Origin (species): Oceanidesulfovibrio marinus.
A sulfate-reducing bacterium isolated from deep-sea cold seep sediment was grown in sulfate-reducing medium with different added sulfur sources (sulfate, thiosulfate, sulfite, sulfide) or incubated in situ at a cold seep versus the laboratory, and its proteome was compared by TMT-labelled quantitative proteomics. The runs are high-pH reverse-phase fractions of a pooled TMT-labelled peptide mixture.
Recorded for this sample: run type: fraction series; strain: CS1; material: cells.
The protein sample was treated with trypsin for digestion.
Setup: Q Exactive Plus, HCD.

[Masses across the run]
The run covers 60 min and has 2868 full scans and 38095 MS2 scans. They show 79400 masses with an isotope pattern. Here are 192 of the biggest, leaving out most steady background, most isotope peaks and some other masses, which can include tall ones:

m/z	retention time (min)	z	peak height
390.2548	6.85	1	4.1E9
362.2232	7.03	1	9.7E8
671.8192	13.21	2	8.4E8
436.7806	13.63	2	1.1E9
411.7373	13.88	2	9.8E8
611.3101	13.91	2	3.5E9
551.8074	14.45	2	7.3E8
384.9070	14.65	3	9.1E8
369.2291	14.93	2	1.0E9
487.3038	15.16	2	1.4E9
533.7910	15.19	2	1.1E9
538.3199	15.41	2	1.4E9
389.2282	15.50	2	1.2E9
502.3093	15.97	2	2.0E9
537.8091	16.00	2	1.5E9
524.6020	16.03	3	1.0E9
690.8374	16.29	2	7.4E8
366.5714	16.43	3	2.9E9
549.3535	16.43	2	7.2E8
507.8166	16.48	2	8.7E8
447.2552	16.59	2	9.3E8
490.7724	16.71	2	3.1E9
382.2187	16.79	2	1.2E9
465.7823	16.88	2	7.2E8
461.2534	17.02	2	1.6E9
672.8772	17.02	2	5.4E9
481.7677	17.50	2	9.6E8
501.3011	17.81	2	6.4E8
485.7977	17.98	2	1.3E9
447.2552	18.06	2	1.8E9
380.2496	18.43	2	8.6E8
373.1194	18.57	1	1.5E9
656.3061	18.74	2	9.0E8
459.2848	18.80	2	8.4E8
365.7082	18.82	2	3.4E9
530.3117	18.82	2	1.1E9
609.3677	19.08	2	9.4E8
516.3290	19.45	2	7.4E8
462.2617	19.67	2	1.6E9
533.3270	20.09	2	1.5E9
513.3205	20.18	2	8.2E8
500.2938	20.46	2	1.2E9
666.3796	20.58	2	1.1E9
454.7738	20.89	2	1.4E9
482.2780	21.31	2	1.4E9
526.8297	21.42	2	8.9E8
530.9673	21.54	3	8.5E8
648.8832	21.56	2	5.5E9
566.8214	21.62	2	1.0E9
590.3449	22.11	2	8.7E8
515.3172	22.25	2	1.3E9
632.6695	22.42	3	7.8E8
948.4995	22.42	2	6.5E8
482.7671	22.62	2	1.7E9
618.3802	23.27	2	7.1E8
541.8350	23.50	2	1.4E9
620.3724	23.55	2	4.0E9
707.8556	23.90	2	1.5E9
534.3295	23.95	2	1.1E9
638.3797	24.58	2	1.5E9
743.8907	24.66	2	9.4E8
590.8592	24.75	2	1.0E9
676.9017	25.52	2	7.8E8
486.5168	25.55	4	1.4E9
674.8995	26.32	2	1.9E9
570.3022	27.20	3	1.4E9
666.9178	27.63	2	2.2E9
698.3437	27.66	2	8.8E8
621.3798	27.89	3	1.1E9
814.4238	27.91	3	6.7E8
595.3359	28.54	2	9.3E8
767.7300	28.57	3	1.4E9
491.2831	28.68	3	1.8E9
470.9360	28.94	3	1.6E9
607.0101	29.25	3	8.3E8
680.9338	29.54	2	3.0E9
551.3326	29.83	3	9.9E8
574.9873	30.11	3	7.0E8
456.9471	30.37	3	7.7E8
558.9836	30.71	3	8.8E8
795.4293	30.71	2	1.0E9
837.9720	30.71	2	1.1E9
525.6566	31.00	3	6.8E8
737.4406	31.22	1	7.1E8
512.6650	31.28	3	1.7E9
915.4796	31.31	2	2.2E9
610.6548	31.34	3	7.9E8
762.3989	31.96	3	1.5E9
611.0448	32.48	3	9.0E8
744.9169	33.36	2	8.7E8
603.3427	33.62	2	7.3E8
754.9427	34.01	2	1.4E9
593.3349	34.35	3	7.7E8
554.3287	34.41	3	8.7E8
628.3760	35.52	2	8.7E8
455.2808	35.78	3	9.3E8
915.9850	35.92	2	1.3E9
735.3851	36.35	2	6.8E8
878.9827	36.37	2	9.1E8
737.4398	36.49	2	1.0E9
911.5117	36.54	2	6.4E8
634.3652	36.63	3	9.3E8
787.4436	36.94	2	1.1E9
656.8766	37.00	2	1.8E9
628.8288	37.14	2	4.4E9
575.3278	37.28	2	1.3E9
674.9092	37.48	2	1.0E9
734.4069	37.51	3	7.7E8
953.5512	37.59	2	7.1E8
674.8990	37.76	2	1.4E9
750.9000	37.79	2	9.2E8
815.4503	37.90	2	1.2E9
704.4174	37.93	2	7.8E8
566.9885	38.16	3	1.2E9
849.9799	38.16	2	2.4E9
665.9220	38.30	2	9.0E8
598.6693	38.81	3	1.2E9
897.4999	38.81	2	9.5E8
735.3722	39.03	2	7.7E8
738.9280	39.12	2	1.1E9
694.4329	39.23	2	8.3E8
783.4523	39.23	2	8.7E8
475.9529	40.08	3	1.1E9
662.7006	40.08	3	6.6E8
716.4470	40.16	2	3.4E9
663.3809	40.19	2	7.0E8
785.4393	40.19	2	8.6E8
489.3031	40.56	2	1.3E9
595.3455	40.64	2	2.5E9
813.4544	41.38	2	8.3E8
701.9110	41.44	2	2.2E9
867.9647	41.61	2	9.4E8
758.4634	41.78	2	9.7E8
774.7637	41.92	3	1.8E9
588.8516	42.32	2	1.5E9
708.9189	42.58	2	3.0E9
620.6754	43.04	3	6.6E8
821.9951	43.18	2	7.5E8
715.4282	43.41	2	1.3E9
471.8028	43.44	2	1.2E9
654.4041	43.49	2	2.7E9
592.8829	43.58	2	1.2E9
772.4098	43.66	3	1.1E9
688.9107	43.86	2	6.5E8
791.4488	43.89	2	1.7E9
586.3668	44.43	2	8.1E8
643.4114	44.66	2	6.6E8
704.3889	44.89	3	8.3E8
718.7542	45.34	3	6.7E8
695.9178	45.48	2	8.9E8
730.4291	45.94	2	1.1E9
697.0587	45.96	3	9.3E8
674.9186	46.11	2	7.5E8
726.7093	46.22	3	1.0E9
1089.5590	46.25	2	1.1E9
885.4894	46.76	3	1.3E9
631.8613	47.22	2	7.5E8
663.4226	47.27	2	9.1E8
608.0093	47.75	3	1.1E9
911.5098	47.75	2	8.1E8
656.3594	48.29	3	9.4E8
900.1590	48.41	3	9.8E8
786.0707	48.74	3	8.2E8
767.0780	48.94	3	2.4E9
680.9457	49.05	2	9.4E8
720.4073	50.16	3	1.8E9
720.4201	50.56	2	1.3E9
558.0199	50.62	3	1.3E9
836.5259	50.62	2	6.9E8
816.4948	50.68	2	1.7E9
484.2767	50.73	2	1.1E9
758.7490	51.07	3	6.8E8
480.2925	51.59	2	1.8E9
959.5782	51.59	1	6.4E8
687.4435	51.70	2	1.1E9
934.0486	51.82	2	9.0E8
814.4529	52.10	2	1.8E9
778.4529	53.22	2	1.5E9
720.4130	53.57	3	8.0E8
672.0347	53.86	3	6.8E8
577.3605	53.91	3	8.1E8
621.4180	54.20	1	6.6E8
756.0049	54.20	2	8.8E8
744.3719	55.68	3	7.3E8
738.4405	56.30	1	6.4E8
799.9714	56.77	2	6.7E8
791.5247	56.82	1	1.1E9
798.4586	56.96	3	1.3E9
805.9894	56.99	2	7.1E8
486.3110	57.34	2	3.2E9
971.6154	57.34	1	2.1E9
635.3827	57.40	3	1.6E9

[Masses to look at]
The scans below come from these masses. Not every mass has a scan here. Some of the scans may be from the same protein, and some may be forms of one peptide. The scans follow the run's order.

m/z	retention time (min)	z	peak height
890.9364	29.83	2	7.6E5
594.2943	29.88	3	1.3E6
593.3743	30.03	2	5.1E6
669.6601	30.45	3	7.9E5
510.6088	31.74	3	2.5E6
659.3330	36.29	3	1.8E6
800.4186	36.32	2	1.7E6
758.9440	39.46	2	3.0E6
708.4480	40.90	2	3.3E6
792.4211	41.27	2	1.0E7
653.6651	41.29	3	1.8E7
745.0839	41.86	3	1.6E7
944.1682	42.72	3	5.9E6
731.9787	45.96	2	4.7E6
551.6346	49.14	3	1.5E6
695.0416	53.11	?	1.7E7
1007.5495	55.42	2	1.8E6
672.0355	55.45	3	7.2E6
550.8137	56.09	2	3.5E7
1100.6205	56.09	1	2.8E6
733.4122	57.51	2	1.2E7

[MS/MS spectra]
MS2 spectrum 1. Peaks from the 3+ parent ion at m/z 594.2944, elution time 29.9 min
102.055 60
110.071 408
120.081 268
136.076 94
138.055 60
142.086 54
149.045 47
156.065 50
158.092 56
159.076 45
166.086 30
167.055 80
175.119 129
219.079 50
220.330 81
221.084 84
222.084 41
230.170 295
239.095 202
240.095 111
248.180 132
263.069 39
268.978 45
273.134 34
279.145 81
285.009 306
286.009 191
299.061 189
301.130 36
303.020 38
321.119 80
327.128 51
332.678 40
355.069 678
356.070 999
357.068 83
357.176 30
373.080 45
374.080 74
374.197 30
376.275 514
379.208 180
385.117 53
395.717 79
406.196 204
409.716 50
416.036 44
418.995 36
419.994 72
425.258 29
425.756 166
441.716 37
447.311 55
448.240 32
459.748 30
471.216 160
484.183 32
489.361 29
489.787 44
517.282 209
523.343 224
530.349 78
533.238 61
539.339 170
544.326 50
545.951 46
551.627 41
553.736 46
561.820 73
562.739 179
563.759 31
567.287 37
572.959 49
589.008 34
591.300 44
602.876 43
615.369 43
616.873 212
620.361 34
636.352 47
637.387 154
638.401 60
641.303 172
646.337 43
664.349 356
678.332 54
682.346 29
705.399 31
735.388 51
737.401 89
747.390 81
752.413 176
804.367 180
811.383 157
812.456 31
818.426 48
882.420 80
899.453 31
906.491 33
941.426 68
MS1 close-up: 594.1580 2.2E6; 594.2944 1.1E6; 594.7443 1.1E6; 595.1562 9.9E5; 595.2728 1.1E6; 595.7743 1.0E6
Sequences that fit:
1) [+229.1629]-GTEFM[+15.9949]AM[+15.9949]DNFK[+229.1629] | confident, 99%
From: Lipoprotein (DQK91_13625, A0A6P1ZEJ6)
Fragment ions: y1 at 376.275, b4 at 664.349, tag ion at 230.170, Imm-F at 120.081, y2 at 523.343, b3 at 517.282, y4 at 752.413, b5 at 811.383, y3 at 637.387, b5-64 at 747.390, b6 at 882.420, Imm-E at 102.055, y4-17 at 735.388, precursor-64^3 at 572.959, b6-64 at 818.426, a4 at 636.352, b4-18 at 646.337, y5-17^2 at 441.716, y3-17 at 620.361, y6-64 at 906.491, y5 at 899.453

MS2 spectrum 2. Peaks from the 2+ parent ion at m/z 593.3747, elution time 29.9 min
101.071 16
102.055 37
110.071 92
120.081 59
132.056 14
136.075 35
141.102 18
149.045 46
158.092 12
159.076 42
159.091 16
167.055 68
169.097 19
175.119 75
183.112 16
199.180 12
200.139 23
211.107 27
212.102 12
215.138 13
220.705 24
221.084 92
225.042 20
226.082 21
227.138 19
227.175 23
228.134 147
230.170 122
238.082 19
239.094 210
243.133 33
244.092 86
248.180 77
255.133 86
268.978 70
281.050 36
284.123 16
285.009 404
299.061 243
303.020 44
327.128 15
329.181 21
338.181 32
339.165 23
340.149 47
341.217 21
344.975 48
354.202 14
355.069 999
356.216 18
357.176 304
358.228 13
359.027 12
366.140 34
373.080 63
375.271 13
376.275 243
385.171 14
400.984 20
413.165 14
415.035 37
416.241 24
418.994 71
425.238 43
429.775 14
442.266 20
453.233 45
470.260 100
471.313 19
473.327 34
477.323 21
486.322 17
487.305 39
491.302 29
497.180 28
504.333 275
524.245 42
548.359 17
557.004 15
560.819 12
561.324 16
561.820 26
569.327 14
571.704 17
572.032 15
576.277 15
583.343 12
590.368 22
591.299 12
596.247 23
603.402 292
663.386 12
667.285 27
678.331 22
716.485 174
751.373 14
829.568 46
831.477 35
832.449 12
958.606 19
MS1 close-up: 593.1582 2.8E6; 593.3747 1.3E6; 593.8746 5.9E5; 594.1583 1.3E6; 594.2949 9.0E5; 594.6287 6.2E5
Sequences that fit:
1) INELLVQK[+229.1629] | confident, 99%
From: uroporphyrinogen-III C-methyltransferase (cobA, A0ABX6NLR4)
Fragment ions: b3 at 357.176, y3 at 603.402, y2 at 504.333, y1 at 376.275, y4 at 716.485, b2 at 228.134, tag ion at 230.170, b4 at 470.260, b3-17 at 340.149, y5 at 829.568, b4-17 at 453.233, y2-17 at 487.305, Imm-E at 102.055, b2-17 at 211.107, b3-18 at 339.165, a2 at 200.139, a3 at 329.181, internal LVQ at 341.217, a4 at 442.266, y6 at 958.606, internal ELL at 356.216, y2-18 at 486.322, Imm-Q at 101.071, b5 at 583.343

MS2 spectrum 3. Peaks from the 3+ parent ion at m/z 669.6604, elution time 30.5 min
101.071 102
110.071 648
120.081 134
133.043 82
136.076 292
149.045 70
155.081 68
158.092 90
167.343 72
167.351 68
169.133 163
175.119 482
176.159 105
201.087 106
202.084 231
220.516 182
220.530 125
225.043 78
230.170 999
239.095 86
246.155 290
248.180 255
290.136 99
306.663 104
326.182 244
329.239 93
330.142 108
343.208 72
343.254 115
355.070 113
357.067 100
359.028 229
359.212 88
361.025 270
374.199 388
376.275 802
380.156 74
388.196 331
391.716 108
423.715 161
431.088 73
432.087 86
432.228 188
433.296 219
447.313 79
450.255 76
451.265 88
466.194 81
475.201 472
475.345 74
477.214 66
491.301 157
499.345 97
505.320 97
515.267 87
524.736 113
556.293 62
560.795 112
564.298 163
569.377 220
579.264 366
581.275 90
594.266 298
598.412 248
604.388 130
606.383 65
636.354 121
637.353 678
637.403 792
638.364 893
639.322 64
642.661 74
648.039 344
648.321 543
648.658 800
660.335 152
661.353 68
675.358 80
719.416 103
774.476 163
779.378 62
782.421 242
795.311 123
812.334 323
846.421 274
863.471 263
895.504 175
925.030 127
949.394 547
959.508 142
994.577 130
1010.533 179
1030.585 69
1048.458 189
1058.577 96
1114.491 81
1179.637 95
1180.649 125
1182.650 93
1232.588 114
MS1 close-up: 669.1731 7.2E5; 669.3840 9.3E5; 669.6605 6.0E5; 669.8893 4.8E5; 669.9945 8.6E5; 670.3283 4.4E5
Sequences that fit:
1) [+229.1629]-SDM[+15.9949]PVALVHW[+31.9898]GTTC[+57.0215]R | fairly confident, 90%
From: uroporphyrinogen-III C-methyltransferase (cobA, A0ABX6NLR4)
Fragment ions: tag ion at 230.170, precursor-64^3 13C at 648.658, Imm-H at 110.071, y7 at 949.394, precursor-64^3 at 648.321, y1 at 175.119, y7^2 at 475.201, b3 at 579.264, y6 at 812.334, y5 at 594.266, b6 at 846.421, b6-64 at 782.421, y8 at 1048.458, b2 at 432.228, b7-64 at 895.504, b7 at 959.508, b8-64 at 994.577, y6-17 at 795.311, y10 at 1232.588, y8^2 at 524.736, b8 at 1058.577, y1-17 at 158.092, y9^2 at 581.275, b3-64 at 515.267, Imm-C(cam) at 133.043, y7-18^2 at 466.194, a8 at 1030.585

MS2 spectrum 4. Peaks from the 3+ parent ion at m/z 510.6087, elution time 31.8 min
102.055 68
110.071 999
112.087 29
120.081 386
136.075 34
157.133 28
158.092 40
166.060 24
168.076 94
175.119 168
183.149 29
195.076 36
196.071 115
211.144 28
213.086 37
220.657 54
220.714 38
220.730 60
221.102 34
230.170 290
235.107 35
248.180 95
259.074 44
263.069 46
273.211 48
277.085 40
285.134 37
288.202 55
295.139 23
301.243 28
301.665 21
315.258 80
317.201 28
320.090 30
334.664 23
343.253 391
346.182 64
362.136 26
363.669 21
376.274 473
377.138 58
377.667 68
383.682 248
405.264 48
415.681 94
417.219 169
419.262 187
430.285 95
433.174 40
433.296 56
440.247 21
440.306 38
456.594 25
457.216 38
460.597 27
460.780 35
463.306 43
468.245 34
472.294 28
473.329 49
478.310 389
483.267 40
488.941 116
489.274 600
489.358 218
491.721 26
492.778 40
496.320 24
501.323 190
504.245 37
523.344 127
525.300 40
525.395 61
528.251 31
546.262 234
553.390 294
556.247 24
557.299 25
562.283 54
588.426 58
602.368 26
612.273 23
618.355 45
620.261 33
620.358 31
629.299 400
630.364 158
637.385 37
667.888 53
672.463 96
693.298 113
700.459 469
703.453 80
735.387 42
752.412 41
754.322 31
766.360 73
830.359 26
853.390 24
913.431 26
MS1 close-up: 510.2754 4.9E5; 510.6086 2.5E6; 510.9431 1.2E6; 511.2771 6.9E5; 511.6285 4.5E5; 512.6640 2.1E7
Sequences that fit:
1) [+229.1629]-IPIFHM[+15.9949]EAGNR | confident, 99%
From: UDP-N-acetylglucosamine 2-epimerase (Non-hydrolyzing) (DQK91_07675, A0A6P1ZL35)
Fragment ions: Imm-H at 110.071, precursor-64^3 at 489.274, b4 at 700.459, y6-64 at 629.299, b1 at 343.253, Imm-F at 120.081, b3 at 553.390, tag ion at 230.170, y7-64^2 at 383.682, y5 at 546.262, b5^2 at 419.262, y4 at 417.219, y1 at 175.119, y6 at 693.298, a4 at 672.463, y7^2 at 415.681, a1 at 315.258, y7-64 at 766.360, Imm-E at 102.055, y3 at 346.182, a3 at 525.395, b6^2 at 492.778, y1-17 at 158.092, b2 at 440.306, y5-18 at 528.251, Imm-R-17 at 112.087, y8-64 at 913.431, y7 at 830.359, b7^2 at 557.299

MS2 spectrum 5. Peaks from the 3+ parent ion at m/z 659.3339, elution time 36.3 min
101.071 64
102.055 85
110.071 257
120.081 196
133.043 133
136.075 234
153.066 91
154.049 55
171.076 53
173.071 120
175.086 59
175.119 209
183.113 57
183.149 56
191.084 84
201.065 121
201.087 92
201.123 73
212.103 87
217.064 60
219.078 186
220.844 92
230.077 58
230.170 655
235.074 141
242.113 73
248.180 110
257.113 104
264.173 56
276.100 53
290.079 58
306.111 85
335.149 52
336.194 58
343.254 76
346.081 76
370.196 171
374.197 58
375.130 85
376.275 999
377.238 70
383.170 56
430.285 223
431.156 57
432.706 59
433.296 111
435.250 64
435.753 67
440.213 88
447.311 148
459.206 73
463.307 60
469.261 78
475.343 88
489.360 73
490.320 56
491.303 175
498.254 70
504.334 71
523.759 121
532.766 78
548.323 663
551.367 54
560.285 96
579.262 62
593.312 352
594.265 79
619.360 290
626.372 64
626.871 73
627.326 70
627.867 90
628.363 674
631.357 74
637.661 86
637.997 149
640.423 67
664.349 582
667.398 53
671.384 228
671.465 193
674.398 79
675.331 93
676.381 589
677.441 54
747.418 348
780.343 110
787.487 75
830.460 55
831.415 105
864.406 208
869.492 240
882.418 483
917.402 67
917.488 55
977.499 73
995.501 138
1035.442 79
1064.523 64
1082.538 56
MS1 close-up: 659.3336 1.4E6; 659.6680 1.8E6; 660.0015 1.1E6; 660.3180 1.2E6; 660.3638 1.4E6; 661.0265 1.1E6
Sequences that fit: not identified

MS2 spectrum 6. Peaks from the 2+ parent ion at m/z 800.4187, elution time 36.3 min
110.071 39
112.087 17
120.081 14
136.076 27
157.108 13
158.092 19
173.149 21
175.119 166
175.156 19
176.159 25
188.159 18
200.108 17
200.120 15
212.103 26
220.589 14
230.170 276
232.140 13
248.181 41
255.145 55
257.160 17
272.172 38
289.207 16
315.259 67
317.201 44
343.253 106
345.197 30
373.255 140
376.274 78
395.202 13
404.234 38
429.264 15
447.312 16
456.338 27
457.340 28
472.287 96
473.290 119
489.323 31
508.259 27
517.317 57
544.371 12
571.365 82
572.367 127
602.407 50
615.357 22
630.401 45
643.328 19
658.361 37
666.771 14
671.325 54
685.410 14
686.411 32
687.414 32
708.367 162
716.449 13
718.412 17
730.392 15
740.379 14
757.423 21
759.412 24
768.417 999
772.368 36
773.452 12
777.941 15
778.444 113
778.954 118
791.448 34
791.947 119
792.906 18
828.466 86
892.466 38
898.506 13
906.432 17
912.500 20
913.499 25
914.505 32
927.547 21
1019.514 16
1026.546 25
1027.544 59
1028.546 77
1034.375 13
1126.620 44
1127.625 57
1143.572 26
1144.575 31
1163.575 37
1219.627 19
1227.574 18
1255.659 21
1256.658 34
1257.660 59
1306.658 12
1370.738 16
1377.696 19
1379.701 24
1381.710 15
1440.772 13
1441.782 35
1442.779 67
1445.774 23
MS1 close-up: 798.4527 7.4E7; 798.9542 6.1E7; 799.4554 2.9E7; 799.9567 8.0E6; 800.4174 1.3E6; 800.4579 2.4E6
Sequences that fit:
1) [+229.1629]-SSIIM[+15.9949]DYGDVVR | confident, 99%
From: Gfo/Idh/MocA family oxidoreductase (DQK91_08040, A0A6P1ZLS1)
Fragment ions: precursor-64^2 at 768.417, tag ion at 230.170, y1 at 175.119, y6 at 708.367, y3 at 373.255, b6-64 at 828.466, b3 at 517.317, a4 at 602.407, b4 at 630.401, b1 at 317.201, b6 at 892.466, b2 at 404.234, b9-64 at 1163.575, a3 at 489.323, Imm-Y at 136.076, y11-64 at 1219.627, y1-17 at 158.092, b9 at 1227.574, Imm-R-17 at 112.087, y8-64 at 906.432, y2-17 at 257.160, y9-64 at 1019.514, a1 at 289.207, y1-18 at 157.108

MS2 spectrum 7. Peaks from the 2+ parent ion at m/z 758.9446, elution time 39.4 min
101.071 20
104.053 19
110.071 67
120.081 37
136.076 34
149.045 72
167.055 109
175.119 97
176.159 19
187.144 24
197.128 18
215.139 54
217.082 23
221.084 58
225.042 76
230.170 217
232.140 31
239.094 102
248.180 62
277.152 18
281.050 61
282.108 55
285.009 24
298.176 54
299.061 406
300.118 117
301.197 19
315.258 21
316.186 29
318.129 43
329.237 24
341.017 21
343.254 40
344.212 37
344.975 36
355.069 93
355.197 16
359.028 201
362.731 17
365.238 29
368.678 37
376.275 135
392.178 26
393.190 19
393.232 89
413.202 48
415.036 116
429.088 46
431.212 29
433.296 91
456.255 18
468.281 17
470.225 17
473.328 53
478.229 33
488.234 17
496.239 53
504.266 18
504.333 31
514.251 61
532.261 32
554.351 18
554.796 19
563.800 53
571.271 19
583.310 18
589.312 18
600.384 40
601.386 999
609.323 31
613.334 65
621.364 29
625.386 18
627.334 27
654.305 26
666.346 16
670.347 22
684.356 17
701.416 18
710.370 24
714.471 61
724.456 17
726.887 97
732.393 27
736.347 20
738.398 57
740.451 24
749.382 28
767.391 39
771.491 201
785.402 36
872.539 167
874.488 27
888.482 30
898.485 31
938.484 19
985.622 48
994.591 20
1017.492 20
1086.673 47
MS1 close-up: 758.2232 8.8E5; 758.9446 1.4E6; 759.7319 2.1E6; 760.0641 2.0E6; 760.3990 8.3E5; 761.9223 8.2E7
Sequences that fit:
1) DTTLTLTGLPAGK[+229.1629] | confident, 99%
From: Lipoprotein (DQK91_13625, A0A6P1ZEJ6)
Fragment ions: y4 at 601.386, tag ion at 230.170, y6 at 771.491, y7 at 872.539, y1 at 376.275, b3-18 at 300.118, y2 at 433.296, b5-18 at 514.251, y5 at 714.471, internal TTL-18 at 298.176, b4-18 at 413.202, y8 at 985.622, y9 at 1086.673, b3 at 318.129, y10^2 at 600.384, b8-18 at 785.402, b5 at 532.261, y3 at 504.333, b9-18 at 898.485, b4 at 431.212, internal TTL at 316.186, b6-18 at 627.334, b2 at 217.082, a5 at 504.266

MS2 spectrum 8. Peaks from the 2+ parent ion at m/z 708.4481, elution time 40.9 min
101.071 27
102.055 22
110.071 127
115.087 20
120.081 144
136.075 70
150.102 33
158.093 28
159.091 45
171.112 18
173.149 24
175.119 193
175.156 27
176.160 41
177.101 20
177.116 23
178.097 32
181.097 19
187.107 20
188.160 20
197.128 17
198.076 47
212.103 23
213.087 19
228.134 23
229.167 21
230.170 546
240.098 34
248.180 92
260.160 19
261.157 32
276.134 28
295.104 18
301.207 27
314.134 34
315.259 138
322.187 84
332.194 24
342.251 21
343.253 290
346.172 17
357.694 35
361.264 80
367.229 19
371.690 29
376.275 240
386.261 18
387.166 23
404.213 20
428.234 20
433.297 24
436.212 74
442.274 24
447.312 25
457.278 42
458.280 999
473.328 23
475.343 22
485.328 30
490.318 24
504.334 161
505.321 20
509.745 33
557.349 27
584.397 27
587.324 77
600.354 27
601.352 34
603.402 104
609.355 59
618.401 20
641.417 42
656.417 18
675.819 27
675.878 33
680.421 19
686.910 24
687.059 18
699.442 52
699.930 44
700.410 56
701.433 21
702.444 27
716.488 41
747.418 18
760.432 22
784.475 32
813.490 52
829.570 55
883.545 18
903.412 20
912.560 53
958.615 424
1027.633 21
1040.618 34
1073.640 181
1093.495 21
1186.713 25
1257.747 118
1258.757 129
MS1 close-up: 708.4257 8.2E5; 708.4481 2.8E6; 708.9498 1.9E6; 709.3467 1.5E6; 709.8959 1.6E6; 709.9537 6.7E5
Relative to scan 2, the neutral mass is about 230.15 Da heavier. The peaks in common include scan 2's y1, y2, y3, y4, y5 and y6. Shifted by that mass: that scan's b2 to 458.280, b3 to 587.324, b4 to 700.410, b5 to 813.490.
Sequences that fit:
1) [+229.1629]-IN[+0.9840]ELLVQK[+229.1629] | confident, 99%
From: uroporphyrinogen-III C-methyltransferase (cobA, A0ABX6NLR4)
Fragment ions: b2 at 458.280, tag ion at 230.170, y6 at 958.615, b1 at 343.253, y1 at 376.275, y7 at 1073.640, y2 at 504.334, a1 at 315.259, y3 at 603.402, b3 at 587.324, b4 at 700.410, y5 at 829.570, b6 at 912.560, precursor-18^2 at 699.442, b5 at 813.490, precursor-17^2 at 699.930, y4 at 716.488, b7 at 1040.618, Imm-Q at 101.071, internal VQ at 228.134, Imm-E at 102.055

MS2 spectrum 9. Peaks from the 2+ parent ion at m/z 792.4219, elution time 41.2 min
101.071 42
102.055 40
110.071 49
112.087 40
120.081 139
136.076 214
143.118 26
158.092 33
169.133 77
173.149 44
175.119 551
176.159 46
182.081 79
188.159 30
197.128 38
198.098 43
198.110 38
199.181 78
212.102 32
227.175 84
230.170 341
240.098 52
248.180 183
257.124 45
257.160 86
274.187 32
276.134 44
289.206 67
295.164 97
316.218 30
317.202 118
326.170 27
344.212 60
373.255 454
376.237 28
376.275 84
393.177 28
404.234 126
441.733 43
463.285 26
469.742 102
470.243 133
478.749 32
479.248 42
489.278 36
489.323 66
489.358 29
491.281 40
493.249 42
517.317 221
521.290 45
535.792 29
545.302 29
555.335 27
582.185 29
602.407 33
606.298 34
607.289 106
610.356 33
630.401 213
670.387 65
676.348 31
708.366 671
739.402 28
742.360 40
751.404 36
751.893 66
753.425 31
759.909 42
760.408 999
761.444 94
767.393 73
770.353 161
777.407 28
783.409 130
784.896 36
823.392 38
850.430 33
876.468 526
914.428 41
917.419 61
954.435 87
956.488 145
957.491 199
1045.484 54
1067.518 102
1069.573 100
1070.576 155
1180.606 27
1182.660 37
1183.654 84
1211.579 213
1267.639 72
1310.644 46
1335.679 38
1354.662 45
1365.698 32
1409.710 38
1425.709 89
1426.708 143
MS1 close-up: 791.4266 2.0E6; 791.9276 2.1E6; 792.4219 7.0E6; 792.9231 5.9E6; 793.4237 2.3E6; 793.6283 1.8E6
Against scan 6, the neutral mass is about 15.99 Da lighter. The peaks in common include scan 6's b1, b2, b3, b4, y1, y3 and y6. Shifted by that mass: that scan's b6 to 876.468, b9 to 1211.579.
Sequences that fit:
1) [+229.1629]-SSIIMDYGDVVR | confident, 99%
From: Gfo/Idh/MocA family oxidoreductase (DQK91_08040, A0A6P1ZLS1)
Fragment ions: y6 at 708.366, y1 at 175.119, b6 at 876.468, y3 at 373.255, tag ion at 230.170, b3 at 517.317, Imm-Y at 136.076, b4 at 630.401, b9 at 1211.579, precursor-18^2 at 783.409, b2 at 404.234, b1 at 317.202, y9 at 1067.518, b5 at 761.444, y8 at 954.435, y2-17 at 257.160, internal II at 227.175, internal II-28 at 199.181, y11 at 1267.639, a1 at 289.206, a3 at 489.323, b10 at 1310.644, Imm-R-17 at 112.087, b11 at 1409.710, y7 at 823.392, y1-17 at 158.092, a4 at 602.407, y2 at 274.187, y5 at 545.302, a2 at 376.237, y10 at 1180.606

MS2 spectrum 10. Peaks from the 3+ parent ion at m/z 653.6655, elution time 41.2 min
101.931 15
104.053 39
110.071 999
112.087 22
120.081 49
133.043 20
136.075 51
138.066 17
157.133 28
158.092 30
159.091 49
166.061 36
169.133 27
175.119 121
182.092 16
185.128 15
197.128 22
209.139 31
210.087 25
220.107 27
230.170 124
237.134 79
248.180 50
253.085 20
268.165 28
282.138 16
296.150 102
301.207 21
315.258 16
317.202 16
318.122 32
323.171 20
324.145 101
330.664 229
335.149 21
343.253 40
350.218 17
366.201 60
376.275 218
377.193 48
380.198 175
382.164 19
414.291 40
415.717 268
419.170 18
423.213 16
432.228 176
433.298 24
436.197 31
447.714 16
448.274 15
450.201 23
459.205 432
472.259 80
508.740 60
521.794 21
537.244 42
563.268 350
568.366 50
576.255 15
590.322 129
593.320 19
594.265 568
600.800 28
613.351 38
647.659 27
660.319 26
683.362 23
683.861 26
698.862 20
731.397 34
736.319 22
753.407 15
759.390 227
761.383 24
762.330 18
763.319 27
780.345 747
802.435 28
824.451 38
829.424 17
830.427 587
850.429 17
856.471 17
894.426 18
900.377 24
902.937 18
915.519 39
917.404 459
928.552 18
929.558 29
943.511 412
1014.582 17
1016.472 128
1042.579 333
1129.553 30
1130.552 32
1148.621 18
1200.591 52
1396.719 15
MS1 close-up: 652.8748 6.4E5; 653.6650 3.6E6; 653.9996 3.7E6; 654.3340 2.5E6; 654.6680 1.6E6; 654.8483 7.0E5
Compared with scan 3, this peptide measures about 47.98 Da lighter. Shared peaks include that scan's b2, y1 and y5.
Sequences that fit:
1) [+229.1629]-SDMPVALVHWGTTC[+57.0215]R | confident, 99%
From: uroporphyrinogen-III C-methyltransferase (cobA, A0ABX6NLR4)
Fragment ions: Imm-H at 110.071, y6 at 780.345, b6 at 830.427, y5 at 594.265, y7 at 917.404, y7^2 at 459.205, b7 at 943.511, b3 at 563.268, b8 at 1042.579, b5 at 759.390, b2 at 432.228, b9^2 at 590.322, y8 at 1016.472, tag ion at 230.170, y1 at 175.119, internal HW-28 at 296.150, internal HW at 324.145, internal VH at 237.134, y8^2 at 508.740, y10 at 1200.591, Imm-W at 159.091, y4 at 537.244, Imm-M at 104.053, a7 at 915.519, a5 at 731.397, y9 13C at 1130.552, y2-17 at 318.122, y3 at 436.197, internal VH-28 at 209.139, y9 at 1129.553, y1-17 at 158.092, internal PVA at 268.165, internal AL-28 at 157.133, y10^2 at 600.800, a6 at 802.435, precursor-18^3 at 647.659, y6-17 at 763.319, internal PV-28 at 169.133, b10^2 13C at 683.861, b4 at 660.319, y3-17^2 at 210.087, y7-17 at 900.377, y7-18^2 at 450.201, b10^2 at 683.362, internal PV at 197.128, Imm-R-17 at 112.087, y2 at 335.149, Imm-C(cam) at 133.043, y12^2 at 698.862, y6-17^2 at 382.164, y6-18 at 762.330, y3-17 at 419.170, internal LVH at 350.218, a8 at 1014.582, internal VHW at 423.213, b1 at 317.202, y5-18 at 576.255, internal AL at 185.128, y12 at 1396.719

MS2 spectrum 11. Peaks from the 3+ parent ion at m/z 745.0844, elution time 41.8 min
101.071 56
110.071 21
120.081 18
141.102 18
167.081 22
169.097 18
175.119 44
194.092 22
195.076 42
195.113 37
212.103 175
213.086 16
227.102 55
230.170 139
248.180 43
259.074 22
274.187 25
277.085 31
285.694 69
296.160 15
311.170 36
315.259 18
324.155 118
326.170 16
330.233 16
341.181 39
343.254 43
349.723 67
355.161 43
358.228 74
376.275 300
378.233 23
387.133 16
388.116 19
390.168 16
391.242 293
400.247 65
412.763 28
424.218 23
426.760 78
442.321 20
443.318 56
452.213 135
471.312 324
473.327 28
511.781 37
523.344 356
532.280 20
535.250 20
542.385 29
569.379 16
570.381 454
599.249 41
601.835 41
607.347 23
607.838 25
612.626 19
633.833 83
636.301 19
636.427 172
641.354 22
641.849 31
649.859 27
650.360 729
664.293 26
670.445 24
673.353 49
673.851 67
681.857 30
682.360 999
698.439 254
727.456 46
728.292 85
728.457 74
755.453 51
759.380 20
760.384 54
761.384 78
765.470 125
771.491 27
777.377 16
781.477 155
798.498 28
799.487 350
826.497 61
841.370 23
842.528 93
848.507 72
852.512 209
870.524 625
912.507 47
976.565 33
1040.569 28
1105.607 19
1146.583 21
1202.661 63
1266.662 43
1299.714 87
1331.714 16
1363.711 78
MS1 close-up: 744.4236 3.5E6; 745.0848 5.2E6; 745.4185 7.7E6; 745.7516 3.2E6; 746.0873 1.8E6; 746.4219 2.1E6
Sequences that fit:
1) [+229.1629]-GALVQTAPPEQM[+15.9949]ELFK[+229.1629] | confident, 99%
From: Lipoprotein (DQK91_13625, A0A6P1ZEJ6)
Fragment ions: y9^2 at 682.360, y9-64^2 at 650.360, b7 at 870.524, b4 at 570.381, y2 at 523.344, b6 at 799.487, b3 at 471.312, y1 at 376.275, b5 at 698.439, b7-18 at 852.512, y3 at 636.427, b6-18 at 781.477, tag ion at 230.170, internal PPEQ at 452.213, y4 at 765.470, internal PPE at 324.155, a7 at 842.528, y9-64 at 1299.714, internal PPEQM[+15.9949]E at 728.292, y8^2 at 633.833, y9 at 1363.711, b2 at 358.228, y5-64 at 848.507, y9-17^2 at 673.851, y8-64 at 1202.661, a3 at 443.318, Imm-Q at 101.071, internal PE at 227.102, y9-18^2 at 673.353, y5 at 912.507, y8 at 1266.662, internal PEQ at 355.161, internal PPEQM[+15.9949] at 599.249, y8-64^2 at 601.835, internal PP at 195.113, y6-18^2 at 511.781, y6-64 at 976.565, internal M[+15.9949]E at 277.085, a4 at 542.385, y6 at 1040.569, a6 at 771.491, a5 at 670.445, internal M[+15.9949]E-18 at 259.074, y7-64 at 1105.607, Imm-F at 120.081, internal AP-28 at 141.102, internal AP at 169.097, internal M[+15.9949]EL at 390.168, a2 at 330.233

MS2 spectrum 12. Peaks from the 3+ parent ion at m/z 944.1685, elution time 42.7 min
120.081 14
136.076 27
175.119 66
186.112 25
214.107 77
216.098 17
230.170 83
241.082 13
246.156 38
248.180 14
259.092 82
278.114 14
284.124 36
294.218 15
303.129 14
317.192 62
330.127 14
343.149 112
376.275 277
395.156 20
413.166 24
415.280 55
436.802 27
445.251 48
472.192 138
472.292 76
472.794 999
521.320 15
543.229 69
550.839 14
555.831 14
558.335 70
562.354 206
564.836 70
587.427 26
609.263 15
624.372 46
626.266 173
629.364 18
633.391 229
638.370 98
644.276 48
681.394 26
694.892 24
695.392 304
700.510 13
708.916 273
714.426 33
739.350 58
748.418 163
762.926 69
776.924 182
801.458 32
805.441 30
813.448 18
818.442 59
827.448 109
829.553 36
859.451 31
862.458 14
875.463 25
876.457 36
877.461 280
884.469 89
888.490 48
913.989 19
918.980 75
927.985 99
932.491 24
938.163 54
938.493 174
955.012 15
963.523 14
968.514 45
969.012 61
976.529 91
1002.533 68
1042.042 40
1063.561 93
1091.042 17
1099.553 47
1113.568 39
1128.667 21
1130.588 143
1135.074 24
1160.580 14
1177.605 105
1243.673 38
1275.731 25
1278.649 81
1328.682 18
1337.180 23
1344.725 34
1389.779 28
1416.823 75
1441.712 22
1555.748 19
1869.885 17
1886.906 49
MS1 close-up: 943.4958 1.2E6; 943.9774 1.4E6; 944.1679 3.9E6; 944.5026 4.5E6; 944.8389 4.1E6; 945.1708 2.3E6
Sequences that fit:
1) [+229.1629]-K[+229.1629]LEDPSFNYTNSVEDAWK[+229.1629] | confident, 99%
From: Gfo/Idh/MocA family oxidoreductase (DQK91_08040, A0A6P1ZLS1)
Fragment ions: b4^2 at 472.794, b8^2 at 695.392, y5 at 877.461, y1 at 376.275, y3 at 633.391, y2 at 562.354, b9^2 at 776.924, precursor-17^3 at 938.493, y4 at 748.418, b10^2 at 827.448, y8 at 1177.605, b12^2 at 927.985, b7^2 at 638.370, y7 at 1063.561, y6 at 976.529, b11^2 at 884.469, tag ion at 230.170, y9 at 1278.649, b12-18^2 at 918.980, b6^2 at 564.836, b13-17^2 at 969.012, b10-18^2 at 818.442, b3^2 at 415.280, precursor-18^3 at 938.163, y14 at 1886.906, b15^2 at 1099.553, b13-18^2 at 968.514, b14^2 at 1042.042, b3 at 829.553, y5-18 at 859.451, b8 at 1389.779, Imm-Y at 136.076, b1 at 587.427, b11-18^2 at 875.463, b7 at 1275.731, b16^2 at 1135.074, y10 at 1441.712, b6 at 1128.667, y11 at 1555.748, b7-18^2 at 629.364, b15-17^2 at 1091.042, internal TN at 216.098, y14-17 at 1869.885, internal PSFNY at 609.263, b1^2 at 294.218, b5^2 at 521.320, Imm-F at 120.081, internal TNS at 303.129, y8-17 at 1160.580, b6-18^2 at 555.831, internal NY at 278.114, b2 at 700.510

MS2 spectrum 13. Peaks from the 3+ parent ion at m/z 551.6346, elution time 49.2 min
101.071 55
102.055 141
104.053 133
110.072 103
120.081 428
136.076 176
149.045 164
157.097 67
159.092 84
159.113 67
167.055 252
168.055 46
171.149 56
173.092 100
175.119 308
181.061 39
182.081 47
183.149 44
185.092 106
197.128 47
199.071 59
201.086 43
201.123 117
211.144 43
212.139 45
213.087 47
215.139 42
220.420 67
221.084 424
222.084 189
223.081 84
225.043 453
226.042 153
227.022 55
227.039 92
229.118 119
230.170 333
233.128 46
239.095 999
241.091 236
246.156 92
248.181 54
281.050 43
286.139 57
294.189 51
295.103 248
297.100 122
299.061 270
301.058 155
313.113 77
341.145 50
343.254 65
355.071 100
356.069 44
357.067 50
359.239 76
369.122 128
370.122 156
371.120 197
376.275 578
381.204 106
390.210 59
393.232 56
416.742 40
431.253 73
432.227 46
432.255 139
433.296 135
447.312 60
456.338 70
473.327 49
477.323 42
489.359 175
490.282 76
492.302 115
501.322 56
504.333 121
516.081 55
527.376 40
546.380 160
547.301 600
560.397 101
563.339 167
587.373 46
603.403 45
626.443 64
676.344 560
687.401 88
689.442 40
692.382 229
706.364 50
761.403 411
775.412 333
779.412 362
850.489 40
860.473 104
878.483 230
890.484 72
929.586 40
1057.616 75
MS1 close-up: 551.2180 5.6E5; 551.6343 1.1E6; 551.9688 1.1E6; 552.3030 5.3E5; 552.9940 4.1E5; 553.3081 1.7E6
Sequences that fit:
1) [+229.1629]-YVAESVVEGMLAR | confident, 99%
From: uroporphyrinogen-III C-methyltransferase (cobA, A0ABX6NLR4)
Fragment ions: y5 at 547.301, y6 at 676.344, b5-18 at 761.403, b5 at 779.412, tag ion at 230.170, y7 at 775.412, y1 at 175.119, b6 at 878.483, b4 at 692.382, Imm-Y at 136.076, b3 at 563.339, Imm-E at 102.055, Imm-M at 104.053, b2 at 492.302, b6-18 at 860.473, y2 at 246.156, y4 at 490.282, y3 at 359.239, internal VEG at 286.139, b1 at 393.232, a6 at 850.489

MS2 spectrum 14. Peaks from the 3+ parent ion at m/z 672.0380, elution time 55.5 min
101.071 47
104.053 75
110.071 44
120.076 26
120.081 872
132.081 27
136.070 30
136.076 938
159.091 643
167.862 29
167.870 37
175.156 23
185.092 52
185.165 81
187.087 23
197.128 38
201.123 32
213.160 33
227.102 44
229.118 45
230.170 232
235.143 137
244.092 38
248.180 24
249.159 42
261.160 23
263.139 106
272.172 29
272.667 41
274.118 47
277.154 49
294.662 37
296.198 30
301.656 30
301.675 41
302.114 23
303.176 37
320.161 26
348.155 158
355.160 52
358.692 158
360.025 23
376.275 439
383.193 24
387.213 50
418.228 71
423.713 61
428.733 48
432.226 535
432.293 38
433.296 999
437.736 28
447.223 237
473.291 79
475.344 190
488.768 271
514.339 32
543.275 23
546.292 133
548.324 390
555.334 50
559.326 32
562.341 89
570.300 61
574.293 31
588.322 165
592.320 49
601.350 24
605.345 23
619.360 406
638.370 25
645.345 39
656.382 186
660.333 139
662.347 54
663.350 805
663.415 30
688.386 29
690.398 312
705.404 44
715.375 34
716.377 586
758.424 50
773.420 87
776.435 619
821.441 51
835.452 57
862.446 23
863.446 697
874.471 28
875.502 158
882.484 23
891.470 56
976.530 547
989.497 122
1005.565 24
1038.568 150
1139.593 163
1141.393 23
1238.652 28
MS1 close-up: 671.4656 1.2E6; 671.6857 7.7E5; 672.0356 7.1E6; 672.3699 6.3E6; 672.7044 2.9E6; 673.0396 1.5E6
Sequences that fit:
1) [+229.1629]-GSVDQFLYVLDDGK[+229.1629] | confident, 99%
From: Gfo/Idh/MocA family oxidoreductase (DQK91_08040, A0A6P1ZLS1)
Fragment ions: y2 at 433.296, Imm-Y at 136.076, Imm-F at 120.081, y4 at 663.350, b6 at 863.446, y5 at 776.435, b5 at 716.377, b7 at 976.530, y1 at 376.275, y3 at 548.324, tag ion at 230.170, b4 at 588.322, b8 at 1139.593, y6 at 875.502, y7 at 1038.568, internal YV-28 at 235.143, internal YV at 263.139, internal VL-28 at 185.165, b3 at 473.291, a6 at 835.452, y5-18 at 758.424, internal LY at 277.154, Imm-Q at 101.071, internal LD at 229.118, internal LY-28 at 249.159, y4-18 at 645.345, internal DQ at 244.092, internal VL at 213.160, internal LD-28 at 201.123, a5 at 688.386, b9 at 1238.652, internal FL at 261.160

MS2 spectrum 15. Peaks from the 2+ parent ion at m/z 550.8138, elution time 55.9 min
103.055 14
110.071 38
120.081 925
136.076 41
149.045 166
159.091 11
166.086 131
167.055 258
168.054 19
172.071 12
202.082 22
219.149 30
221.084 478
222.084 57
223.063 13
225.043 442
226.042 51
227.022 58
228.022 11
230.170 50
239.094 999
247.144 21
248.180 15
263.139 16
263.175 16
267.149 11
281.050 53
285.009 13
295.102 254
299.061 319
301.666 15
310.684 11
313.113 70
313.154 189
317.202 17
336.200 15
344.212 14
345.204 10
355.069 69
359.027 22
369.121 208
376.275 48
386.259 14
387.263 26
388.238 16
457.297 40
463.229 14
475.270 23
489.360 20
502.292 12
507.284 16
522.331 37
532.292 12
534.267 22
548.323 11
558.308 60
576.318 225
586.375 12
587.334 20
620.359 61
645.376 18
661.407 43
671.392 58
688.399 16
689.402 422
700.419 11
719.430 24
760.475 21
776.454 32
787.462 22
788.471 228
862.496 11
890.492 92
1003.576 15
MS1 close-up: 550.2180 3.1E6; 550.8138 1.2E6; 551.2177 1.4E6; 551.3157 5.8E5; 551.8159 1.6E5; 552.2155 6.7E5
Sequences that fit:
1) [+229.1629]-SASTLVFF | confident, 99%
From: uroporphyrinogen-III C-methyltransferase (cobA, A0ABX6NLR4)
Fragment ions: Imm-F at 120.081, b5 at 689.402, b6 at 788.471, b4 at 576.318, y2 at 313.154, y1 at 166.086, b4-18 at 558.308, b5-18 at 671.392, tag ion at 230.170, a5 at 661.407, b3 at 475.270, a6 at 760.475, b1 at 317.202, b2 at 388.238, a4 at 548.323

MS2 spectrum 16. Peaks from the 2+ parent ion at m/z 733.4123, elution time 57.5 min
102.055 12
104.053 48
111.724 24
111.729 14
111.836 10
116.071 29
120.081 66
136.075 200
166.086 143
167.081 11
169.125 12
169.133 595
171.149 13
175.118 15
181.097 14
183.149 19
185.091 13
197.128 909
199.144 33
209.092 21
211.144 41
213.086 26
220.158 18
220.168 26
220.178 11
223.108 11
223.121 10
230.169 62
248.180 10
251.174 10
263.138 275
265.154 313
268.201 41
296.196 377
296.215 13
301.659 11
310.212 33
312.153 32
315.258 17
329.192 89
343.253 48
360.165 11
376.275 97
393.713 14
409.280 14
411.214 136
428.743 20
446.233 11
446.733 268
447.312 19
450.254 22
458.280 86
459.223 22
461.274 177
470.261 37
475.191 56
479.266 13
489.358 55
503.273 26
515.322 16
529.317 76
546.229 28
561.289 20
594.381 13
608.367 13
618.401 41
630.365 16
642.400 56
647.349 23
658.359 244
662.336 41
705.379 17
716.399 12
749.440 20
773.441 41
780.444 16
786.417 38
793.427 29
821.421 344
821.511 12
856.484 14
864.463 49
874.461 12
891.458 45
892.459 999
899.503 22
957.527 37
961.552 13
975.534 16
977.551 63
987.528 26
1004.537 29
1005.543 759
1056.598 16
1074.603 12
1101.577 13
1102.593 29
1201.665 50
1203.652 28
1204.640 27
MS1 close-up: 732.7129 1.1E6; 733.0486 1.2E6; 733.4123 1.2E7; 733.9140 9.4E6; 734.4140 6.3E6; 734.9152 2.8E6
Sequences that fit:
1) [+229.1629]-LDAEYALPVVF | confident, 99%
From: UDP-N-acetylglucosamine 2-epimerase (Non-hydrolyzing) (DQK91_07675, A0A6P1ZL35)
Fragment ions: b6 at 892.459, internal PV at 197.128, b7 at 1005.543, internal PV-28 at 169.133, internal PVV at 296.196, b5 at 821.421, y2 at 265.154, b4 at 658.359, Imm-Y at 136.075, y4 at 461.274, y1 at 166.086, b2 at 458.280, b3 at 529.317, Imm-F at 120.081, a7 at 977.551, tag ion at 230.169, b9 at 1201.665, a6 at 864.463, b1 at 343.253, internal LP at 211.144, internal VV at 199.144, internal LPV at 310.212, b8 at 1102.593, a5 at 793.427, b7-18 at 987.528, internal LP-28 at 183.149, a1 at 315.258, a4 at 630.365, internal LPVV at 409.280, internal VV-28 at 171.149, a8 at 1074.603, Imm-E at 102.055

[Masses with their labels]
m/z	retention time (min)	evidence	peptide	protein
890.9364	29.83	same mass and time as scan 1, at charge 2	[+229.1629]-GTEFM[+15.9949]AM[+15.9949]DNFK[+229.1629]	Lipoprotein (A0A6P1ZEJ6)
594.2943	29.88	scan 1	[+229.1629]-GTEFM[+15.9949]AM[+15.9949]DNFK[+229.1629]	Lipoprotein (A0A6P1ZEJ6)
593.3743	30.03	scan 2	INELLVQK[+229.1629]	cobA
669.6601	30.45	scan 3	[+229.1629]-SDM[+15.9949]PVALVHW[+31.9898]GTTC[+57.0215]R	cobA
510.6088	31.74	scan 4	[+229.1629]-IPIFHM[+15.9949]EAGNR	UDP-N-acetylglucosamine 2-epimerase (Non-hydrolyzing) (A0A6P1ZL35)
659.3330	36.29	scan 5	not assigned	-
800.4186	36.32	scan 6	[+229.1629]-SSIIM[+15.9949]DYGDVVR	Gfo/Idh/MocA family oxidoreductase (A0A6P1ZLS1)
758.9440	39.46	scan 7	DTTLTLTGLPAGK[+229.1629]	Lipoprotein (A0A6P1ZEJ6)
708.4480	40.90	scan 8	[+229.1629]-IN[+0.9840]ELLVQK[+229.1629]	cobA
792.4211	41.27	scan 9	[+229.1629]-SSIIMDYGDVVR	Gfo/Idh/MocA family oxidoreductase (A0A6P1ZLS1)
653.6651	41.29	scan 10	[+229.1629]-SDMPVALVHWGTTC[+57.0215]R	cobA
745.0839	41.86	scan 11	[+229.1629]-GALVQTAPPEQM[+15.9949]ELFK[+229.1629]	Lipoprotein (A0A6P1ZEJ6)
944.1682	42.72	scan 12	[+229.1629]-K[+229.1629]LEDPSFNYTNSVEDAWK[+229.1629]	Gfo/Idh/MocA family oxidoreductase (A0A6P1ZLS1)
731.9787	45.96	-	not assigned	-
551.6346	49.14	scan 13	[+229.1629]-YVAESVVEGMLAR	cobA
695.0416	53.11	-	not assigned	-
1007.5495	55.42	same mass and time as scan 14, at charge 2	[+229.1629]-GSVDQFLYVLDDGK[+229.1629]	Gfo/Idh/MocA family oxidoreductase (A0A6P1ZLS1)
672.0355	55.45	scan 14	[+229.1629]-GSVDQFLYVLDDGK[+229.1629]	Gfo/Idh/MocA family oxidoreductase (A0A6P1ZLS1)
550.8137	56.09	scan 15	[+229.1629]-SASTLVFF	cobA
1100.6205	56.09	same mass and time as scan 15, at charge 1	[+229.1629]-SASTLVFF	cobA
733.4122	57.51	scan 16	[+229.1629]-LDAEYALPVVF	UDP-N-acetylglucosamine 2-epimerase (Non-hydrolyzing) (A0A6P1ZL35)

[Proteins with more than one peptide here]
- Scans 1, 7 and 11: 3 peptides of Lipoprotein (DQK91_13625, A0A6P1ZEJ6). These scans cover residues 32-47, 86-98 and 198-208 of its 214 residues.
- Scans 2, 3, 8, 10, 13 and 15: 4 peptides of uroporphyrinogen-III C-methyltransferase (cobA, A0ABX6NLR4). These scans cover residues 67-74, 162-169, 189-203 and 362-374 of its 505 residues.
- Scans 4 and 16: 2 peptides of UDP-N-acetylglucosamine 2-epimerase (Non-hydrolyzing) (DQK91_07675, A0A6P1ZL35). These scans cover residues 109-119 and 223-233 of its 375 residues.
- Scans 6, 9, 12 and 14: 3 peptides of Gfo/Idh/MocA family oxidoreductase (DQK91_08040, A0A6P1ZLS1). These scans cover residues 215-226, 268-281 and 307-324 of its 347 residues.